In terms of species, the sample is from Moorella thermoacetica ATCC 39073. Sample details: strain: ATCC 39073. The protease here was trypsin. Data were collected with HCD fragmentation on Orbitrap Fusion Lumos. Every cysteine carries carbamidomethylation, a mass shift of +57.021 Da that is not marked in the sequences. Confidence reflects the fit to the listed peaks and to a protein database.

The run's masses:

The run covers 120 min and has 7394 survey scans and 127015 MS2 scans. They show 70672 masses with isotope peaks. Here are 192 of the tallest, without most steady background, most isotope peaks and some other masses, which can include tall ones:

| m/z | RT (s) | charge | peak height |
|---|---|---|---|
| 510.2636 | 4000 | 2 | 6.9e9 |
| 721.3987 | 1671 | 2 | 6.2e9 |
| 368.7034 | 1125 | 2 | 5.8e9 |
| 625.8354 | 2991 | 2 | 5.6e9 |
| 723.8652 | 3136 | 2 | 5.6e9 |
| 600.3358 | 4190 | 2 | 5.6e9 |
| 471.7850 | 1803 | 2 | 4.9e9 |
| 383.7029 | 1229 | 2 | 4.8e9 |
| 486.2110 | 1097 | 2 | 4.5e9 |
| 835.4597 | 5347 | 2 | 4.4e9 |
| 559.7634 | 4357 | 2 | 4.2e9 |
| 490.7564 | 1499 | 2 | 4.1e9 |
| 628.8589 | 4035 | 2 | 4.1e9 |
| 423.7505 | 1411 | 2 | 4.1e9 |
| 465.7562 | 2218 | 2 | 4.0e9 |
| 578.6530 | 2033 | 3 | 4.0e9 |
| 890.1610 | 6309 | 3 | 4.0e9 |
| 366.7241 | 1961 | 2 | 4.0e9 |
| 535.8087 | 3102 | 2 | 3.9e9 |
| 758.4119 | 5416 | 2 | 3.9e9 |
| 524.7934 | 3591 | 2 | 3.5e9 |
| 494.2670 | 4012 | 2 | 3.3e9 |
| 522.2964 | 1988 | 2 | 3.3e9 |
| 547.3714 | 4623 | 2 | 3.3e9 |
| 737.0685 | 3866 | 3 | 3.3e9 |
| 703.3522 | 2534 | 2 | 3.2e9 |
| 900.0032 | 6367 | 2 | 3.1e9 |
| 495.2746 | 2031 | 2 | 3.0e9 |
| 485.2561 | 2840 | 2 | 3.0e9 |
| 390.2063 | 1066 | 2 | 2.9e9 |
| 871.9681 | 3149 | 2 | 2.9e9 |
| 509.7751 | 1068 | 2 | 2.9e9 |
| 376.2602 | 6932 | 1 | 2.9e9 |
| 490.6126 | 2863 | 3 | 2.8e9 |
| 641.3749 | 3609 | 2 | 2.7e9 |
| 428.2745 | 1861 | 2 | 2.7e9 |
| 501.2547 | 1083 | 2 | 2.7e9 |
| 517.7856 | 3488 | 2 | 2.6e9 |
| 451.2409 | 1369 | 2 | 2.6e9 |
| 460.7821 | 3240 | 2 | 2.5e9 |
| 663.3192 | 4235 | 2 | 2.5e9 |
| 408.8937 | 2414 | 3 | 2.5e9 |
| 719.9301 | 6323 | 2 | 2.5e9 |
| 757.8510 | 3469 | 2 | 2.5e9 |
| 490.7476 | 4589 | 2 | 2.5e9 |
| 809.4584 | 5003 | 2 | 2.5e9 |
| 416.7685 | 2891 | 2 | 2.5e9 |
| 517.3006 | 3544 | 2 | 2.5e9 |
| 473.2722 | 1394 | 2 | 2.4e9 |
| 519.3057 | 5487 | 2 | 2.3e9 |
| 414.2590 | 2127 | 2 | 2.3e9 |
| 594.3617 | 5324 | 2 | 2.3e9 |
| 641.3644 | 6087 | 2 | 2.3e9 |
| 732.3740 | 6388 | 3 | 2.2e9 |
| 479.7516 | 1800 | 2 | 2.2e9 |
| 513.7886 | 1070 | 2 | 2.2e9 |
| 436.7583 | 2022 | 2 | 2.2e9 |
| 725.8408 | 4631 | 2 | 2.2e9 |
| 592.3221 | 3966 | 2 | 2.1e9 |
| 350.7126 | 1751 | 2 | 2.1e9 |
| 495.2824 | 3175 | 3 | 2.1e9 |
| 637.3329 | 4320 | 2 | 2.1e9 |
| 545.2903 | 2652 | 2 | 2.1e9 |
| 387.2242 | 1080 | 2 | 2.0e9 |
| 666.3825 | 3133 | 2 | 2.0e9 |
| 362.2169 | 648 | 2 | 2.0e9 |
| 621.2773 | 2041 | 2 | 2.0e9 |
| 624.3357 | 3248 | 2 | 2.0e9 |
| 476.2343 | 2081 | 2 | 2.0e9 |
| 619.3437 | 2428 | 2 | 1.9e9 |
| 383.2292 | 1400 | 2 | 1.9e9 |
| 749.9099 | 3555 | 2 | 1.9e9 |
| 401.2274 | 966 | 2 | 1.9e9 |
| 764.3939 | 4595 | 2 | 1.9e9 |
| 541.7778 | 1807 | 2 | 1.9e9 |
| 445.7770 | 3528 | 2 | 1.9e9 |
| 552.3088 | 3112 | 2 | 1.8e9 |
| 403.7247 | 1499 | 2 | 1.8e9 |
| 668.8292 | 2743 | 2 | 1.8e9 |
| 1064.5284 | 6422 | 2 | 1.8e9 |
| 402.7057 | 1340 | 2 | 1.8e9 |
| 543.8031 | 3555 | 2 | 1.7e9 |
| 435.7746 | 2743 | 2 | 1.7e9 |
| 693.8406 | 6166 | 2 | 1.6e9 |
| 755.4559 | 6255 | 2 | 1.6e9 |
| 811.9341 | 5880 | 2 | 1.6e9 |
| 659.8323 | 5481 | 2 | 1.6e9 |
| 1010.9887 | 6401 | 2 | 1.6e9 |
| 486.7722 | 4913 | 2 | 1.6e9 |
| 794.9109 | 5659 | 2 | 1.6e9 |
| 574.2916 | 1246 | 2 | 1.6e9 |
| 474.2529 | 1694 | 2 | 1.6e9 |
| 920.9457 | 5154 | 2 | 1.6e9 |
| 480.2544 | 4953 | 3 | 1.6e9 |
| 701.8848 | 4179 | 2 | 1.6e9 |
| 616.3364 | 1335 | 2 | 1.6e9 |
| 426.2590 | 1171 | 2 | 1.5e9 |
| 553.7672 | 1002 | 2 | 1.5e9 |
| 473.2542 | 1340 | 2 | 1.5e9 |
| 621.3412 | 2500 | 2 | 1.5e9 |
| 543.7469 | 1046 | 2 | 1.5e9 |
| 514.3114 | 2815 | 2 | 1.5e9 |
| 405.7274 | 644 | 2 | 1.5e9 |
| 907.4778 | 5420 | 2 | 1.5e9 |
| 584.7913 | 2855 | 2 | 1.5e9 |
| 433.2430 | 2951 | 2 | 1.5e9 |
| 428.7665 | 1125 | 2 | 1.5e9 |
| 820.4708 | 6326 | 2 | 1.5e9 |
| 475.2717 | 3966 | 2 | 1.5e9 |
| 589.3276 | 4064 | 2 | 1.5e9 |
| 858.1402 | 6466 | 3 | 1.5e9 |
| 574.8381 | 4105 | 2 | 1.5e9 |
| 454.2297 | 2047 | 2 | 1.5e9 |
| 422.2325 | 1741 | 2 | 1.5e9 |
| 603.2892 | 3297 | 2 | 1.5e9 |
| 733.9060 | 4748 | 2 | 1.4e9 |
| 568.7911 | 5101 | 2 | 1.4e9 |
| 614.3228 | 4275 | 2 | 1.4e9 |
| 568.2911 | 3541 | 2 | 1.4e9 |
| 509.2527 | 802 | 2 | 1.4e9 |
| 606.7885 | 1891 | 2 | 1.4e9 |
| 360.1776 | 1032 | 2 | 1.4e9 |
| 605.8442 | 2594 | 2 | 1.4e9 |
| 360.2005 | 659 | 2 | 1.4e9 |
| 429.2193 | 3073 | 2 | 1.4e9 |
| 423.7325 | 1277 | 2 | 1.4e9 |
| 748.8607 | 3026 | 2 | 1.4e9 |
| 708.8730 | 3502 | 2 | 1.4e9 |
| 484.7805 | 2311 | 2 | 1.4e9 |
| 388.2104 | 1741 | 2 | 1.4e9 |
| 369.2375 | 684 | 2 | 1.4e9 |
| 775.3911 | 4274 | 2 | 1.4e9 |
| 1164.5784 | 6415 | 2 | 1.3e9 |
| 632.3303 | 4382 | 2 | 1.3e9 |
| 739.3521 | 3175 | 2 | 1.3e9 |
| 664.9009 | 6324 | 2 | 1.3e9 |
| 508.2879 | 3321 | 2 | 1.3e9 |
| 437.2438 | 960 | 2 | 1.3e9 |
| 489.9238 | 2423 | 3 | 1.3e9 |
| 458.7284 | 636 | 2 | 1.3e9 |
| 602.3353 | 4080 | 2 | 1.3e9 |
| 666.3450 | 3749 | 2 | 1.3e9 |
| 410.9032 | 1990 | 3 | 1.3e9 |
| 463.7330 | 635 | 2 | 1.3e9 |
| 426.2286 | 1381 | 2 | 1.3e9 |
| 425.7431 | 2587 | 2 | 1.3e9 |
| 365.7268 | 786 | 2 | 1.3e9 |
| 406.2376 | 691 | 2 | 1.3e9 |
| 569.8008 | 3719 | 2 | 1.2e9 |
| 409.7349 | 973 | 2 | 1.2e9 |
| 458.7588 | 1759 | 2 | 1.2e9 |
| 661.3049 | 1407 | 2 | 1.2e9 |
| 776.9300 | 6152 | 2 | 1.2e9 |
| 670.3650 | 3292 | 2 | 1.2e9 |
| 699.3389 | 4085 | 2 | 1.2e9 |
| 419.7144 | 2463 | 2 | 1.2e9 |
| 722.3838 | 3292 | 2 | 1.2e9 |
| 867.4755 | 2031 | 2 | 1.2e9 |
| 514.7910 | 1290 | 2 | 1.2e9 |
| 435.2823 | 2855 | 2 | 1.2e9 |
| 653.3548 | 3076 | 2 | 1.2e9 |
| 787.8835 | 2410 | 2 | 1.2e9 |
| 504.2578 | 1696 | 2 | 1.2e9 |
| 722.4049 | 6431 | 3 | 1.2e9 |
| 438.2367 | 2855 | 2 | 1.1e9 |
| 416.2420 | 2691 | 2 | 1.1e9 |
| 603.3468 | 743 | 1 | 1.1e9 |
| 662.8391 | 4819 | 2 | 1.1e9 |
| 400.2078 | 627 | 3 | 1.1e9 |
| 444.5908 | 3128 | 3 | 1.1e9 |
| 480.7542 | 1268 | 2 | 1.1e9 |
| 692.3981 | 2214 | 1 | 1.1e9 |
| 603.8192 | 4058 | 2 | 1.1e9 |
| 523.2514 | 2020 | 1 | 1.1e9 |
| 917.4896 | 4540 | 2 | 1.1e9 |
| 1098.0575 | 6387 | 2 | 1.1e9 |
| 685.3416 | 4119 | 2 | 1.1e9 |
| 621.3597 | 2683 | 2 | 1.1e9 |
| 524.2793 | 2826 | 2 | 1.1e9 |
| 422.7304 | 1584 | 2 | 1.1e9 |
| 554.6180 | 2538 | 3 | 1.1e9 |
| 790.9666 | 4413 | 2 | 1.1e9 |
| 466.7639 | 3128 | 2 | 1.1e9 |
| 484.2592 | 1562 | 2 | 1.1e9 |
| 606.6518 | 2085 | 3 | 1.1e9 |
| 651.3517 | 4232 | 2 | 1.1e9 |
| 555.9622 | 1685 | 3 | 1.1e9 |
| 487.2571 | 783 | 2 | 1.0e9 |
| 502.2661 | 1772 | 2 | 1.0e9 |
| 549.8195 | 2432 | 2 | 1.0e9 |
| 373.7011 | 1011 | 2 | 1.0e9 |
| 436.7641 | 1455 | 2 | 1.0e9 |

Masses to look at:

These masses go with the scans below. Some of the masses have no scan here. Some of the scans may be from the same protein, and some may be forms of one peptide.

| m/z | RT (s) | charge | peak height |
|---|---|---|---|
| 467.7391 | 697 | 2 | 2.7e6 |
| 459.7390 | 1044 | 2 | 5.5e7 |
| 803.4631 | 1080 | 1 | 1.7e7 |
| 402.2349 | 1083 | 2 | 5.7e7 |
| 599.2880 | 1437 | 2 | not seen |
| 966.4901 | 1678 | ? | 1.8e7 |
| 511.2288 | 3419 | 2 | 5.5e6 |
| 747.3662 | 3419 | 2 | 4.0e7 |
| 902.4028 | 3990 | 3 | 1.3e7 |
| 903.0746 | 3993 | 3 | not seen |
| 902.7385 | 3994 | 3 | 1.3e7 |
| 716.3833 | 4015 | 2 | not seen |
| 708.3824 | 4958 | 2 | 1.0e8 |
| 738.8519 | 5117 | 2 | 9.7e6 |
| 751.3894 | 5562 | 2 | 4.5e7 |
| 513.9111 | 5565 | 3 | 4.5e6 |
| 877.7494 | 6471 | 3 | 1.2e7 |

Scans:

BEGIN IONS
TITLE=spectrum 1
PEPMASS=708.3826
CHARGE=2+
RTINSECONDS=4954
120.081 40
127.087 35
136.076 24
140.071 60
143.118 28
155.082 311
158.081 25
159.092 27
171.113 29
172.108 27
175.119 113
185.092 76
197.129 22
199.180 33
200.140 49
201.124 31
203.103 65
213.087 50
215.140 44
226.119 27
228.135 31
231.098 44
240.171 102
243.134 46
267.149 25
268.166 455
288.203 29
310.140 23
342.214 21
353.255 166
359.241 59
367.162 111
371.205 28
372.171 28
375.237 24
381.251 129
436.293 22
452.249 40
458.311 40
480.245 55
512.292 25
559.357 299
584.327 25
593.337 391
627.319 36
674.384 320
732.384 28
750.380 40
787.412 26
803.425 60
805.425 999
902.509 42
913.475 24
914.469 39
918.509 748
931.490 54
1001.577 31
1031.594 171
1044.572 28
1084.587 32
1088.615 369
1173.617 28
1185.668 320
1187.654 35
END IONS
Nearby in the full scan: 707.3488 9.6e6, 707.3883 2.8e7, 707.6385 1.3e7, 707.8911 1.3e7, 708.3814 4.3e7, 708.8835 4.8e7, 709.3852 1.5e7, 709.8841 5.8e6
Candidate: ETPGLIMDTVALR
Assignment confidence: 99%
Protein: ABC transporter, substrate-binding protein, aliphatic sulfonate (Moth_0465, Q2RL93)
Explained peaks: y1+ 175.119, y2+ 288.203, y3+ 359.241, y4+ 458.311, y5+ 559.357, y6+ 674.384, y7+ 805.425, y8+ 918.509, y9+ 1031.594, y10+ 1088.615, y11+ 1185.668, y11++ 593.337, b2+ 231.098, y3-NH3+ 342.214, y7-H2O+ 787.412, y11-H2O++ 584.327, b2-H2O+ 213.087, b3-H2O+ 310.140, b4-H2O+ 367.162, b5-H2O+ 480.245, a2+ 203.103, int(PG-CO) 127.087, int(GL-CO) 143.118, int(PG) 155.082, int(GL) 171.113, int(TV) 201.124, int(PGL) 268.166, int(PGLI) 381.251, int(PGLIM) 512.292, int(PGLIMD) 627.319

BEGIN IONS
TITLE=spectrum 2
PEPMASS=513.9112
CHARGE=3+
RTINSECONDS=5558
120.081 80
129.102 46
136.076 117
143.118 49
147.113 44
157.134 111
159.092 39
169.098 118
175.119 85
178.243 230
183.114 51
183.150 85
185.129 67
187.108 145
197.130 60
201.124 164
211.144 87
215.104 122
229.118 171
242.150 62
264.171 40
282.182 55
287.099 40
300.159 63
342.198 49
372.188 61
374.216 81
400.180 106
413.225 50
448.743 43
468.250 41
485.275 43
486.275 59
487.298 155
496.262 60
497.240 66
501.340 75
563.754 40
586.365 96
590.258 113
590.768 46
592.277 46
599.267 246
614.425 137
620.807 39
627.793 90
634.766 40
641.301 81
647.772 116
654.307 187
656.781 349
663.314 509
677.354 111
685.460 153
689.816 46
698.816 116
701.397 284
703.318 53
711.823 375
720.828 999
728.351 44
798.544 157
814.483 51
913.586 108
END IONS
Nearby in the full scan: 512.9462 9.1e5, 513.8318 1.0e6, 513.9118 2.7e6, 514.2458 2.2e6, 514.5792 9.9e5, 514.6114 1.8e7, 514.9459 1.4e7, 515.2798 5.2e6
Candidate: no reliable match

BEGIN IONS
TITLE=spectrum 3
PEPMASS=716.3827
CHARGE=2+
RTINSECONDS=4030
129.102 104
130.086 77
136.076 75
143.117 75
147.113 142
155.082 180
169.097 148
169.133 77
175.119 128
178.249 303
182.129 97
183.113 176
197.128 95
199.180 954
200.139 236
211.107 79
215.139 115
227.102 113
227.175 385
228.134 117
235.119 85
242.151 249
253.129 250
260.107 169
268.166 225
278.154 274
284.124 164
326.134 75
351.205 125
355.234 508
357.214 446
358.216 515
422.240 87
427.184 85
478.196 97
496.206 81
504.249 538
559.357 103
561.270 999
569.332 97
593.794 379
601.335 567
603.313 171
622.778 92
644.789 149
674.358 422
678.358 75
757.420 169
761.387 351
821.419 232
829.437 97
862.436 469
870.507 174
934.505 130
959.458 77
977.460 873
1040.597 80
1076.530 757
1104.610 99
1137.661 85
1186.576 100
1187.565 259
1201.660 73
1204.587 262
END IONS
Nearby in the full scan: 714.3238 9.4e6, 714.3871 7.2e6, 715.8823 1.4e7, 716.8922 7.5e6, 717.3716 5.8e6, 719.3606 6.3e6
Candidate: LLQVDTSLGPEMK picked at isotope +1
Assignment confidence: 90%
Protein: Carbamoyl phosphate synthase large chain (carB, Q2RK40)
Explained peaks: y1+ 147.113, y2+ 278.154, y4+ 504.249, y5+ 561.270, y6+ 674.358, y7+ 761.387, y8+ 862.436, y9+ 977.460, y10+ 1076.530, y11+ 1204.587, b2+ 227.175, b3+ 355.234, b5+ 569.332, y1-H2O+ 129.102, y1-NH3+ 130.086, y9-H2O+ 959.458, y11-H2O+ 1186.576, y11-NH3+ 1187.565, y11-H2O++ 593.794, a2+ 199.180, int(GP) 155.082, int(QV-CO) 200.139, int(PE) 227.102, int(QV) 228.134, int(LQ) 242.151, int(LGP) 268.166, int(GPE) 284.124

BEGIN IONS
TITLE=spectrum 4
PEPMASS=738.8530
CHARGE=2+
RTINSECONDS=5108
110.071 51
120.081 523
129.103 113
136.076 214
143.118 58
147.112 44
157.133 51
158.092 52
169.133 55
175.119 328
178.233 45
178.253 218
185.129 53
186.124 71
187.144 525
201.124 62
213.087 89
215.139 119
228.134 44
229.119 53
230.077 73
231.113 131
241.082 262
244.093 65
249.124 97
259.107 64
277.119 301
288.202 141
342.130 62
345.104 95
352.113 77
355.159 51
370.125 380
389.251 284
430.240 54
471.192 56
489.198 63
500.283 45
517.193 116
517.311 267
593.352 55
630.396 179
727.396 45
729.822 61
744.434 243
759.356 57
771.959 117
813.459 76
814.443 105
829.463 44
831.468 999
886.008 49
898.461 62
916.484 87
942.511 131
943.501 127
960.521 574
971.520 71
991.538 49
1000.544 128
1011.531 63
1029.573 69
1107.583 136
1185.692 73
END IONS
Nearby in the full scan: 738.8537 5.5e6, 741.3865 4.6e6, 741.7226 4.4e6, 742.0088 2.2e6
Candidate: (-17.03)-QEEFESNLQTLR
Assignment confidence: 99%
Protein: ABC transporter, substrate-binding protein, aliphatic sulfonate (Moth_0465, Q2RL93)
Explained peaks: y1+ 175.119, y2+ 288.202, y3+ 389.251, y4+ 517.311, y5+ 630.396, y6+ 744.434, y7+ 831.468, y8+ 960.521, y9+ 1107.583, b2+ 241.082, b3+ 370.125, b4+ 517.193, y1-NH3+ 158.092, y4-NH3+ 500.283, y7-H2O+ 813.459, y7-NH3+ 814.443, y8-H2O+ 942.511, b3-H2O+ 352.113, a2+ 213.087, a3+ 342.130, a4+ 489.198, int(TL-CO) 187.144, int(TL) 215.139, int(NL) 228.134, int(EF-CO) 249.124, int(EF-H2O) 259.107, int(EF) 277.119, Imm-F 120.081

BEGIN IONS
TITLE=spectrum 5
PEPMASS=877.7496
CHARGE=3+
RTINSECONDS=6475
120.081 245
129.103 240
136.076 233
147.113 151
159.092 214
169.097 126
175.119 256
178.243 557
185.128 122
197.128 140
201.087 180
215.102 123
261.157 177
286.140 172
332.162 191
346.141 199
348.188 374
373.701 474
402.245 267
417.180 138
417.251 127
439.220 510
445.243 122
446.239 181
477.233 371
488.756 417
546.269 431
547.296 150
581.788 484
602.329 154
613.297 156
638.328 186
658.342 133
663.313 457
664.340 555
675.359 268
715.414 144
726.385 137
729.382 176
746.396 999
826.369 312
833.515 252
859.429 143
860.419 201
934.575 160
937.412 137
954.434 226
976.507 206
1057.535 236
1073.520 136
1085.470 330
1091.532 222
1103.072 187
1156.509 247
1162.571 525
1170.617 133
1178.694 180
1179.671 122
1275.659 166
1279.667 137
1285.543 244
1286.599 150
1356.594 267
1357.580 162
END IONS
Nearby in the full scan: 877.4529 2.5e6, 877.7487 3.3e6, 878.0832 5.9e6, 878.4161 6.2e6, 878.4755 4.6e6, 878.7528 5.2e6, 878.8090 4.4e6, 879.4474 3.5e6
Candidate: HPQALQAMVDALAEAMQYWESNK
Assignment confidence: 99%
Protein: ABC transporter, substrate-binding protein, aliphatic sulfonate (Moth_0465, Q2RL93)
Explained peaks: y1+ 147.113, y2+ 261.157, y3+ 348.188, y4+ 477.233, y5+ 663.313, y5++ 332.162, y6+ 826.369, y7+ 954.434, y8+ 1085.470, y9+ 1156.509, y10+ 1285.543, y11+ 1356.594, b5+ 547.296, b6+ 675.359, b7+ 746.396, b7++ 373.701, b8++ 439.220, b9+ 976.507, b9++ 488.756, b10+ 1091.532, b10++ 546.269, b11+ 1162.571, b11++ 581.788, b12+ 1275.659, b12++ 638.328, y1-H2O+ 129.103, y7-NH3+ 937.412, b8-H2O+ 859.429, b8-NH3+ 860.419, b10-H2O+ 1073.520, int(AL) 185.128, int(AE) 201.087, int(VD) 215.102, int(VDA) 286.140, int(MVD) 346.141, int(AMVD) 417.180, Imm-Y 136.076, Imm-W 159.092

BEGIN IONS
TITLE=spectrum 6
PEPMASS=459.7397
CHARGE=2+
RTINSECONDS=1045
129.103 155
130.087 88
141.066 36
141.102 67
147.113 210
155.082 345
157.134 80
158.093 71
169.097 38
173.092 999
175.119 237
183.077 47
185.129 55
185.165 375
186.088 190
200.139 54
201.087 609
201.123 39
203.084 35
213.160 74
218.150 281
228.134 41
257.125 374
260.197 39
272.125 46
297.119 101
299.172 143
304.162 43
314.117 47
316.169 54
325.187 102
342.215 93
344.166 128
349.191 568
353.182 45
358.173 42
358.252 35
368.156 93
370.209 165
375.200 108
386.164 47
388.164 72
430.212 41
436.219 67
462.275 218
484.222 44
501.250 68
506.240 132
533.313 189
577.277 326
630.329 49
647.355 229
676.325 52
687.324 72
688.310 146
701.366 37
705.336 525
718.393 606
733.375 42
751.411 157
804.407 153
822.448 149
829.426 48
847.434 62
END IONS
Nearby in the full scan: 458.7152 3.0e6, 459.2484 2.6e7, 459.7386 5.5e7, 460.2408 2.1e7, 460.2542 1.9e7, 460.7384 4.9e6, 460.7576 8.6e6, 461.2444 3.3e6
Candidate: AEANAIMAK
Assignment confidence: 99%
Protein: ABC transporter, substrate-binding protein, aliphatic sulfonate (Moth_0465, Q2RL93)
Explained peaks: y1+ 147.113, y2+ 218.150, y3+ 349.191, y4+ 462.275, y5+ 533.313, y6+ 647.355, y7+ 718.393, y8+ 847.434, b2+ 201.087, b3+ 272.125, b4+ 386.164, y1-H2O+ 129.103, y1-NH3+ 130.087, y2-H2O+ 200.139, y2-NH3+ 201.123, y6-NH3+ 630.329, y7-NH3+ 701.366, y8-H2O+ 829.426, b2-H2O+ 183.077, b4-H2O+ 368.156, a2+ 173.092, a4+ 358.173, int(AI-CO) 157.134, int(AN-CO) 158.093, int(AI) 185.129, int(AN) 186.088, int(MA) 203.084, int(ANA) 257.125, int(NAI) 299.172, int(AIM) 316.169, int(ANAI) 370.209, int(NAIM) 430.212
Probable co-eluting peptide: IVQAMAER (2+), giving y1+ 175.119, b2+ 213.160, y2+ 304.162, y3+ 375.200, y4+ 506.240, y5+ 577.277, y6+ 705.336, y7+ 804.407

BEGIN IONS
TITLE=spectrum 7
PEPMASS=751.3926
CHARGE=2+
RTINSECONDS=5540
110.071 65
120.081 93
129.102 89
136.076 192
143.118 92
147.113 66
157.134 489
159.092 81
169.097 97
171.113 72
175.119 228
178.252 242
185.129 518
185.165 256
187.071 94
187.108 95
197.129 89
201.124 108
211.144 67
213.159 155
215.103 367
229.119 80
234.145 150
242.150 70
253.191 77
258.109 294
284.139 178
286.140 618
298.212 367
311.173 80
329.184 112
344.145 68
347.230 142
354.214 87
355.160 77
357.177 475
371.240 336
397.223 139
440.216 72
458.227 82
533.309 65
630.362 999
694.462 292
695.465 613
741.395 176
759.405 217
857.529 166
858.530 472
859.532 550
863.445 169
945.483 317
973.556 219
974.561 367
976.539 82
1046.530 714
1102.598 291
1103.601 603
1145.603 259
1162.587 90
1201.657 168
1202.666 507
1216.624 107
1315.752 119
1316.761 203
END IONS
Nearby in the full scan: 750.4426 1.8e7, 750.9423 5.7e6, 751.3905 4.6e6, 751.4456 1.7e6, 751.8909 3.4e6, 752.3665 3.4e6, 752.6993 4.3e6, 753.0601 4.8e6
Candidate: VDAAVTWEPWLSK
Assignment confidence: 90%
Protein: ABC transporter, substrate-binding protein, aliphatic sulfonate (Moth_0465, Q2RL93)
Explained peaks: y1+ 147.113, y2+ 234.145, y3+ 347.230, y4+ 533.309, y5+ 630.362, y6+ 759.405, y7+ 945.483, y8+ 1046.530, y9+ 1145.603, b2+ 215.103, b3+ 286.140, b4+ 357.177, y1-H2O+ 129.102, y6-H2O+ 741.395, a2+ 187.108, a4+ 329.184, int(AAV) 242.150, int(DAA) 258.109, int(PWL) 397.223, Imm-W 159.092

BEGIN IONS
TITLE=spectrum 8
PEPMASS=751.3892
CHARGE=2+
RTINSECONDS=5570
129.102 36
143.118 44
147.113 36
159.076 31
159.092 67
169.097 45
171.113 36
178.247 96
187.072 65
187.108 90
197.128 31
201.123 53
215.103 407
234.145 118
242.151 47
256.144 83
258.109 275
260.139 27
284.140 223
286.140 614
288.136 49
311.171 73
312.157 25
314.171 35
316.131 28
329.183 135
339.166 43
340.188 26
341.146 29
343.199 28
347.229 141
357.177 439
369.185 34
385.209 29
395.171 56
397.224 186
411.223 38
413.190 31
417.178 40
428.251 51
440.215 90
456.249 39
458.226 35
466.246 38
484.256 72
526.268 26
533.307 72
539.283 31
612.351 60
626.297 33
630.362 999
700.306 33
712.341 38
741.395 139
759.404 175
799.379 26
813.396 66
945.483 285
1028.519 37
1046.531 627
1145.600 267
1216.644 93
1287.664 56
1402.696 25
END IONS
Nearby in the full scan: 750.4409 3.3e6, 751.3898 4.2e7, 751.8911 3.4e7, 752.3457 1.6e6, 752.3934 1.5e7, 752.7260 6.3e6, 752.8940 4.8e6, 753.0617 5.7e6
Same precursor as scan 7. Recurring here: scan 7's y2+, y3+, y4+, y5+, y6+, y7+, y8+ and y9+.
Candidate: VDAAVTWEPWLSK
Assignment confidence: 99%
Protein: ABC transporter, substrate-binding protein, aliphatic sulfonate (Moth_0465, Q2RL93)
Explained peaks: y1+ 147.113, y2+ 234.145, y3+ 347.229, y4+ 533.307, y5+ 630.362, y6+ 759.404, y7+ 945.483, y8+ 1046.531, y9+ 1145.600, y10+ 1216.644, y11+ 1287.664, y12+ 1402.696, b2+ 215.103, b3+ 286.140, b4+ 357.177, b5+ 456.249, y1-H2O+ 129.102, y5-H2O+ 612.351, y6-H2O+ 741.395, y8-H2O+ 1028.519, b4-H2O+ 339.166, b6-H2O+ 539.283, a2+ 187.108, a4+ 329.183, a5+ 428.251, int(AV-CO) 143.118, int(DA-CO) 159.076, int(AV) 171.113, int(DA) 187.072, int(VT) 201.123, int(AAV) 242.151, int(PW-CO) 256.144, int(DAA) 258.109, int(TW-CO) 260.139, int(PW) 284.140, int(TW) 288.136, int(WE) 316.131, int(AAVT) 343.199, int(PWL) 397.224, int(TWE) 417.178, int(PWLS) 484.256, int(EPWL) 526.268, Imm-W 159.092

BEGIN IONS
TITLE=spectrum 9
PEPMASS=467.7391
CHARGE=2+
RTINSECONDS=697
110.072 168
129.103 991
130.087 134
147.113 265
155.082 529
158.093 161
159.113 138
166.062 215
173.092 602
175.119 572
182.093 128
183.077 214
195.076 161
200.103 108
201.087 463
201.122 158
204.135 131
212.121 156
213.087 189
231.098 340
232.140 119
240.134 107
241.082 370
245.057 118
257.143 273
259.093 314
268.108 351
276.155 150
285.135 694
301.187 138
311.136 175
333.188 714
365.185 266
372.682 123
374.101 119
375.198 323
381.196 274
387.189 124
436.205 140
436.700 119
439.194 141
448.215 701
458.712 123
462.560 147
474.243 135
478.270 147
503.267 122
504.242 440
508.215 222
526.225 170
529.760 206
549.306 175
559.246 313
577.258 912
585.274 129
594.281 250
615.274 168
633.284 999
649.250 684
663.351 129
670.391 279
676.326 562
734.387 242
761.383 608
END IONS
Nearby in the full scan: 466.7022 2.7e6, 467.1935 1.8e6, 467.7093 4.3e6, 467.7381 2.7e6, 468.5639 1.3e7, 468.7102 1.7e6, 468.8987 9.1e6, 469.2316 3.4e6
Against scan 6, this peptide measures about 16.00 Da heavier. The peaks in common include scan 6's b2+ and y1+. Moved by the same mass: that scan's y3+ to 365.185, y4+ to 478.270, y5+ to 549.306, y6+ to 663.351, y7+ to 734.387.
Candidate: AEANAIM(+15.99)AK
Assignment confidence: 99%
Protein: ABC transporter, substrate-binding protein, aliphatic sulfonate (Moth_0465, Q2RL93)
Explained peaks: y1+ 147.113, y3+ 365.185, y4+ 478.270, y5+ 549.306, y6+ 663.351, y7+ 734.387, b2+ 201.087, y1-H2O+ 129.103, y1-NH3+ 130.087, y2-NH3+ 201.122, y3-CH4SO+ 301.187, y7-CH4SO+ 670.391, b2-H2O+ 183.077, b5-H2O+ 439.194, a2+ 173.092
Probable co-eluting peptide: EEVEDTGR (2+), giving y1+ 175.119, y2+ 232.140, b2+ 259.093, y3+ 333.188, y4+ 448.215, y5+ 577.258, y6+ 676.326

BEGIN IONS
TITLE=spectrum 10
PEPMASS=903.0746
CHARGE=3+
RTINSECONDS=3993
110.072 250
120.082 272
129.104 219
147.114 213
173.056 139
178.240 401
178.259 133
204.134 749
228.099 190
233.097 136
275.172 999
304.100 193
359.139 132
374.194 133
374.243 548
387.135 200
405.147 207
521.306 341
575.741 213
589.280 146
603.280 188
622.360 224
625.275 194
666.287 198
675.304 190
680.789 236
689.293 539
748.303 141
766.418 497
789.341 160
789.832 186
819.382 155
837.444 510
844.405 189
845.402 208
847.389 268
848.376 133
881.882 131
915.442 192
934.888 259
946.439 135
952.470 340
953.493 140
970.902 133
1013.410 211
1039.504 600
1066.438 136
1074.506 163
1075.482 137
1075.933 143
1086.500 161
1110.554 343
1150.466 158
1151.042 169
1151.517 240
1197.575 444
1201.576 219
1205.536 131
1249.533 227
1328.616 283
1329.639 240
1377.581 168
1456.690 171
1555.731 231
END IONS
Candidate: N(+0.98)GMTENDIHHVQMSASDAGSTFVAGK picked at isotope +2
Assignment confidence: 90%
Protein: ABC transporter, substrate-binding protein, aliphatic sulfonate (Moth_0465, Q2RL93)
Explained peaks: y1+ 147.114, y2+ 204.134, y3+ 275.172, y4+ 374.243, y5+ 521.306, y6+ 622.360, y8+ 766.418, y9+ 837.444, y10+ 952.470, y11+ 1039.504, y12+ 1110.554, y13+ 1197.575, y14+ 1328.616, y15+ 1456.690, y16+ 1555.731, y18++ 915.442, y21++ 1086.500, y22++ 1151.042, y23++ 1201.576, b2+ 173.056, b3+ 304.100, b4+ 405.147, b9+ 1013.410, b10+ 1150.466, b10++ 575.741, b11+ 1249.533, b11++ 625.275, b12+ 1377.581, b12++ 689.293, b17++ 934.888, y1-H2O+ 129.104, b4-H2O+ 387.135, b12-NH3++ 680.789, b14-H2O++ 789.341, b14-NH3++ 789.832, int(MT) 233.097, int(HHV) 374.194, Imm-H 110.072, Imm-F 120.082

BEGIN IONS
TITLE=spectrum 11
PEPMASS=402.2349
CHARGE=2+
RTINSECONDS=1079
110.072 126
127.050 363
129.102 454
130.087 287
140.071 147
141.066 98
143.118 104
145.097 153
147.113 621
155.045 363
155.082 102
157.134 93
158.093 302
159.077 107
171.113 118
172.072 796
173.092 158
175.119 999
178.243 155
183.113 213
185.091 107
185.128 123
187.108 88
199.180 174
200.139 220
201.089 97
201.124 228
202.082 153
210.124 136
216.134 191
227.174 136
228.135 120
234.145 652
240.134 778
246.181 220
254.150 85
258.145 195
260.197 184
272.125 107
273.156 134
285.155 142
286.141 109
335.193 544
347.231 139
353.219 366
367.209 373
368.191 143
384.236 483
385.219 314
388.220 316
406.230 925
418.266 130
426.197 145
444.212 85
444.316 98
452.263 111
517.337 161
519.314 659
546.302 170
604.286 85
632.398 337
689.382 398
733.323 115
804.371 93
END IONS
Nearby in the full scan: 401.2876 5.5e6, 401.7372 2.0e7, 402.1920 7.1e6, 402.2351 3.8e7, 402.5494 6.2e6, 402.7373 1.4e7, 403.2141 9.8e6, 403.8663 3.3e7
Candidate: GNLLATSK
Assignment confidence: 99%
Protein: ABC transporter, substrate-binding protein, aliphatic sulfonate (Moth_0465, Q2RL93)
Explained peaks: y1+ 147.113, y2+ 234.145, y3+ 335.193, y4+ 406.230, y5+ 519.314, y6+ 632.398, b2+ 172.072, b3+ 285.155, y1-H2O+ 129.102, y1-NH3+ 130.087, y2-H2O+ 216.134, y4-H2O+ 388.220, b2-NH3+ 155.045
Probable co-eluting peptide: LGDVATVK (2+), giving b2+ 171.113, y2+ 246.181, b3+ 286.141, y3+ 347.231, y4+ 418.266, y5+ 517.337, y7+ 689.382

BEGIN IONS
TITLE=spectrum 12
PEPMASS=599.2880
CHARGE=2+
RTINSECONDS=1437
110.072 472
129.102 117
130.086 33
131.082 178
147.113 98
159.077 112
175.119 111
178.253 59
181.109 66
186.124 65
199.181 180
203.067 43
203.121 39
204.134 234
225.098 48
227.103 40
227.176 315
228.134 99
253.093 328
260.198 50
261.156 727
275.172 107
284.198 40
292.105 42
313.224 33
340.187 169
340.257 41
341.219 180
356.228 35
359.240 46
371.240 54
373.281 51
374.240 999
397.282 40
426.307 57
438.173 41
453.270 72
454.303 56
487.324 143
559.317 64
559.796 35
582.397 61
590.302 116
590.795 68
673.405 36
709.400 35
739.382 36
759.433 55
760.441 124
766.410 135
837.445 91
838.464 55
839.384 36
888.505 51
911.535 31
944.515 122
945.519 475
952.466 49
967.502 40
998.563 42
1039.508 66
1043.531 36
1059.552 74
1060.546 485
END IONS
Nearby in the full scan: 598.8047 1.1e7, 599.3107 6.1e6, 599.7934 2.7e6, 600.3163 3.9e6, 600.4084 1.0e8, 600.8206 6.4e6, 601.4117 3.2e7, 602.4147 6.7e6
Candidate: SASDAGSTFVAGK
Assignment confidence: 90%
Protein: ABC transporter, substrate-binding protein, aliphatic sulfonate (Moth_0465, Q2RL93)
Explained peaks: y1+ 147.113, y2+ 204.134, y3+ 275.172, y4+ 374.240, y8+ 766.410, y9+ 837.445, y10+ 952.466, y11+ 1039.508, b2+ 159.077, y1-H2O+ 129.102, y1-NH3+ 130.086, y2-H2O+ 186.124, y4-H2O+ 356.228, a2+ 131.082, int(VAG) 228.134

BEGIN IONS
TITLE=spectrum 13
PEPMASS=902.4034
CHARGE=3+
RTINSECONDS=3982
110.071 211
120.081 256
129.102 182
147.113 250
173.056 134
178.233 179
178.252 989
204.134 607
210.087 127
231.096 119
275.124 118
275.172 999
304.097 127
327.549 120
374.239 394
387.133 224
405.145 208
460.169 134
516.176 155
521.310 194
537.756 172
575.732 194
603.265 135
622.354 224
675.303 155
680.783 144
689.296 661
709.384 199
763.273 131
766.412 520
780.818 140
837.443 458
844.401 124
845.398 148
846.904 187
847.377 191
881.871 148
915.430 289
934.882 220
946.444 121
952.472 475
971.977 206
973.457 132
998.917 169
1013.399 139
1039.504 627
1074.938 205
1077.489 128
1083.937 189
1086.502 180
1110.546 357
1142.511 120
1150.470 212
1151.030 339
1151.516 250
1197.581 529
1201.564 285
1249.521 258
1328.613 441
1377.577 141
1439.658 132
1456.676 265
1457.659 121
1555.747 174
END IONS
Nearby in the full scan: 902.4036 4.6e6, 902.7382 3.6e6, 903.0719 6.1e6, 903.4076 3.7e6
Against scan 12, this peptide measures about 1507.63 Da heavier. Recurring here: that scan's y1+, y2+, y3+, y4+, y8+, y9+, y10+ and y11+.
Candidate: N(+0.98)GMTENDIHHVQMSASDAGSTFVAGK
Assignment confidence: 95%
Protein: ABC transporter, substrate-binding protein, aliphatic sulfonate (Moth_0465, Q2RL93)
Explained peaks: y1+ 147.113, y2+ 204.134, y3+ 275.172, y4+ 374.239, y5+ 521.310, y6+ 622.354, y7+ 709.384, y8+ 766.412, y9+ 837.443, y10+ 952.472, y11+ 1039.504, y12+ 1110.546, y13+ 1197.581, y14+ 1328.613, y15+ 1456.676, y16+ 1555.747, y17++ 846.904, y18++ 915.430, y19++ 971.977, y21++ 1086.502, y22++ 1151.030, y23++ 1201.564, b2+ 173.056, b3+ 304.097, b4+ 405.145, b9+ 1013.399, b10+ 1150.470, b10++ 575.732, b11+ 1249.521, b12+ 1377.577, b12++ 689.296, b17++ 934.882, b19++ 998.917, y1-H2O+ 129.102, y15-NH3+ 1439.658, y21-H2O++ 1077.489, y22-NH3++ 1142.511, b4-H2O+ 387.133, b5-H2O+ 516.176, b12-NH3++ 680.783, b21-H2O++ 1083.937, int(TE) 231.096, int(HH) 275.124, int(TEND) 460.169, Imm-H 110.071, Imm-F 120.081

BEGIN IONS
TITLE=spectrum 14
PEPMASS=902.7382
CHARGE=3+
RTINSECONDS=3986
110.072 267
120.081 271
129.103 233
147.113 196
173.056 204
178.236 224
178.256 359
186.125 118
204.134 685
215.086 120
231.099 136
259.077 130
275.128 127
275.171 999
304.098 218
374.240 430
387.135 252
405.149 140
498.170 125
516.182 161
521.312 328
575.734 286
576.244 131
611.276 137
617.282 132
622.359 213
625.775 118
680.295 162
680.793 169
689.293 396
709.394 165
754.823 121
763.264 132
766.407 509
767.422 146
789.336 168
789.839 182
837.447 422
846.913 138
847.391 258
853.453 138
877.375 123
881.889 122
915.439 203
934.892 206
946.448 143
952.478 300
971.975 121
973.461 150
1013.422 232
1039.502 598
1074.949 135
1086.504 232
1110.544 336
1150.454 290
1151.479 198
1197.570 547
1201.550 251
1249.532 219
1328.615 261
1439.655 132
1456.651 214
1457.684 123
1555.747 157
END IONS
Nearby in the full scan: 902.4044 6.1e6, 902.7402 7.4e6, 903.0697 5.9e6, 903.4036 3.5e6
Candidate: N(+0.98)GMTENDIHHVQMSASDAGSTFVAGK picked at isotope +1
Assignment confidence: 90%
Protein: ABC transporter, substrate-binding protein, aliphatic sulfonate (Moth_0465, Q2RL93)
Explained peaks: y1+ 147.113, y2+ 204.134, y3+ 275.171, y4+ 374.240, y5+ 521.312, y6+ 622.359, y7+ 709.394, y8+ 766.407, y9+ 837.447, y10+ 952.478, y11+ 1039.502, y12+ 1110.544, y13+ 1197.570, y14+ 1328.615, y15+ 1456.651, y16+ 1555.747, y17++ 846.913, y18++ 915.439, y19++ 971.975, y21++ 1086.504, y23++ 1201.550, b2+ 173.056, b3+ 304.098, b4+ 405.149, b7+ 763.264, b10+ 1150.454, b10++ 575.734, b11+ 1249.532, b12++ 689.293, b13++ 754.823, b16++ 877.375, b17++ 934.892, y1-H2O+ 129.103, y2-H2O+ 186.125, y15-NH3+ 1439.655, b4-H2O+ 387.135, b5-H2O+ 516.182, b12-H2O++ 680.295, b12-NH3++ 680.793, b14-H2O++ 789.336, int(TE) 231.099, int(HH) 275.128, Imm-H 110.072, Imm-F 120.081, b14-H2O++ M+1 789.839

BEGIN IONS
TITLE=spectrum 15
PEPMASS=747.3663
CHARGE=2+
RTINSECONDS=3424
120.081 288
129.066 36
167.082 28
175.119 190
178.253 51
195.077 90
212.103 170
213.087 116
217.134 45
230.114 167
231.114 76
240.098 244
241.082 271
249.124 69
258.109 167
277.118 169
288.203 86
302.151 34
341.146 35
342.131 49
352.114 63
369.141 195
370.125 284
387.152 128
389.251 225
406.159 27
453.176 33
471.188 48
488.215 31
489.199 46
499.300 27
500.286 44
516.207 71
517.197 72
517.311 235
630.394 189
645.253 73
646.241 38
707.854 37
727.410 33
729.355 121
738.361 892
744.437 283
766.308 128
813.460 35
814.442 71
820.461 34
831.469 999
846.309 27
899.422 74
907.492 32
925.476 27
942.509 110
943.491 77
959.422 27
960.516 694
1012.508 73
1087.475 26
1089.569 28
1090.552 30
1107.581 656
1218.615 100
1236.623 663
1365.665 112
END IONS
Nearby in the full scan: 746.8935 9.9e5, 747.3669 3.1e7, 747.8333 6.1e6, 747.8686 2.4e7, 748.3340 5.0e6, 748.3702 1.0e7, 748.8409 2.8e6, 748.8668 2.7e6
Against scan 4, the neutral mass is about 17.03 Da heavier. The peaks in common include that scan's y2+, y3+, y4+, y5+, y6+, y7+, y8+ and y9+. Shifted by that mass: that scan's b2+ to 258.109, b3+ to 387.152.
Candidate: QEEFESNLQTLR
Assignment confidence: 99%
Protein: ABC transporter, substrate-binding protein, aliphatic sulfonate (Moth_0465, Q2RL93)
Explained peaks: y1+ 175.119, y2+ 288.203, y3+ 389.251, y4+ 517.311, y5+ 630.394, y6+ 744.437, y7+ 831.469, y8+ 960.516, y9+ 1107.581, y10+ 1236.623, y11+ 1365.665, b2+ 258.109, b3+ 387.152, y4-H2O+ 499.300, y4-NH3+ 500.286, y6-NH3+ 727.410, y7-H2O+ 813.460, y7-NH3+ 814.442, y8-H2O+ 942.509, y8-NH3+ 943.491, y9-H2O+ 1089.569, y9-NH3+ 1090.552, y10-H2O+ 1218.615, b2-H2O+ 240.098, b2-NH3+ 241.082, b3-H2O+ 369.141, b3-NH3+ 370.125, b4-H2O+ 516.207, b4-NH3+ 517.197, b5-H2O+ 645.253, b5-NH3+ 646.241, b9-H2O+ 1087.475, a2+ 230.114, precursor-H2O++ 738.361, int(EF-CO) 249.124, int(EF) 277.118, int(EEF) 406.159, Imm-F 120.081

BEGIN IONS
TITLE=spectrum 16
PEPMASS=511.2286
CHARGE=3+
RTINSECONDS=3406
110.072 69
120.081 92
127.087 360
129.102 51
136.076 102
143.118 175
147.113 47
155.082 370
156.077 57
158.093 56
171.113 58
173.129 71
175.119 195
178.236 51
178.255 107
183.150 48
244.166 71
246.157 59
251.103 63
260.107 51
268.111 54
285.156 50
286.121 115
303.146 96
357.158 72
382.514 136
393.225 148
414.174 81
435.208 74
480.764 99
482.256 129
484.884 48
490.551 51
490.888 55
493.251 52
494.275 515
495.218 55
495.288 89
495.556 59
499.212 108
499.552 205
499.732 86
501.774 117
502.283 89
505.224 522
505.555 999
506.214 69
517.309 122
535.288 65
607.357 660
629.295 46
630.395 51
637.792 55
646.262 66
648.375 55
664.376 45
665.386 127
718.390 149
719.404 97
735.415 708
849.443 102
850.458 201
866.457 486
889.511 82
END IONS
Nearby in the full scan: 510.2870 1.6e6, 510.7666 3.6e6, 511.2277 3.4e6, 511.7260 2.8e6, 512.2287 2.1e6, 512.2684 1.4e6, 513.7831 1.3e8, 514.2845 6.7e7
Candidate: QEEFESNLQTLR plus a calcium ion in place of two protons (+37.947 Da), site not determined
Assignment confidence: 40%
Alternatives: something unlisted, probability 60%
Protein: ABC transporter, substrate-binding protein, aliphatic sulfonate (Moth_0465, Q2RL93), if the peptide is right
Explained peaks: y1+ 175.119, y4+ 517.309, y5+ 630.395, y8++ 499.732, y9+++ 382.514, y10++ 637.792, y1-NH3+ 158.093, precursor-H2O+++ 505.224, precursor-NH3+++ 505.555, Imm-F 120.081

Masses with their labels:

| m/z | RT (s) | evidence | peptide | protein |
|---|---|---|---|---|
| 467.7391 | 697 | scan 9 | AEANAIM(+15.99)AK | ABC transporter, substrate-binding protein, aliphatic sulfonate (Q2RL93) |
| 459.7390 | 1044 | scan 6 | AEANAIMAK | ABC transporter, substrate-binding protein, aliphatic sulfonate (Q2RL93) |
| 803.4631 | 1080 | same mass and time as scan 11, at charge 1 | GNLLATSK | ABC transporter, substrate-binding protein, aliphatic sulfonate (Q2RL93) |
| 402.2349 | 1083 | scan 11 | GNLLATSK | ABC transporter, substrate-binding protein, aliphatic sulfonate (Q2RL93) |
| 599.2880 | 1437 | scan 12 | SASDAGSTFVAGK | ABC transporter, substrate-binding protein, aliphatic sulfonate (Q2RL93) |
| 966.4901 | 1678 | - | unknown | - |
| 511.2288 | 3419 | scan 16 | QEEFESNLQTLR plus a calcium ion in place of two protons (+37.947 Da), site not determined (only a guess) | ABC transporter, substrate-binding protein, aliphatic sulfonate (Q2RL93), if the peptide is right |
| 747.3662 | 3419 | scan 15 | QEEFESNLQTLR | ABC transporter, substrate-binding protein, aliphatic sulfonate (Q2RL93) |
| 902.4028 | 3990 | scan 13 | N(+0.98)GMTENDIHHVQMSASDAGSTFVAGK | ABC transporter, substrate-binding protein, aliphatic sulfonate (Q2RL93) |
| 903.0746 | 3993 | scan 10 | N(+0.98)GMTENDIHHVQMSASDAGSTFVAGK picked at isotope +2 | ABC transporter, substrate-binding protein, aliphatic sulfonate (Q2RL93) |
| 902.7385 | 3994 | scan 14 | N(+0.98)GMTENDIHHVQMSASDAGSTFVAGK picked at isotope +1 | ABC transporter, substrate-binding protein, aliphatic sulfonate (Q2RL93) |
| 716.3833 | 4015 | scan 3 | LLQVDTSLGPEMK picked at isotope +1 | carB |
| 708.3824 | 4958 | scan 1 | ETPGLIMDTVALR | ABC transporter, substrate-binding protein, aliphatic sulfonate (Q2RL93) |
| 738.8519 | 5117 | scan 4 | (-17.03)-QEEFESNLQTLR | ABC transporter, substrate-binding protein, aliphatic sulfonate (Q2RL93) |
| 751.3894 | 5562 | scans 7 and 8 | VDAAVTWEPWLSK | ABC transporter, substrate-binding protein, aliphatic sulfonate (Q2RL93) |
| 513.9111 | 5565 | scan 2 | unknown | - |
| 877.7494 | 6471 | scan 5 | HPQALQAMVDALAEAMQYWESNK | ABC transporter, substrate-binding protein, aliphatic sulfonate (Q2RL93) |

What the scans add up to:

- Scans 1, 4, 5, 6, 7, 8, 9, 10, 11, 12, 13, 14 and 15: 8 peptides of ABC transporter, substrate-binding protein, aliphatic sulfonate (Moth_0465, Q2RL93). These scans cover residues 170-208, 215-235, 242-273 and 279-290 of its 347 residues. Scan 16 may belong here too.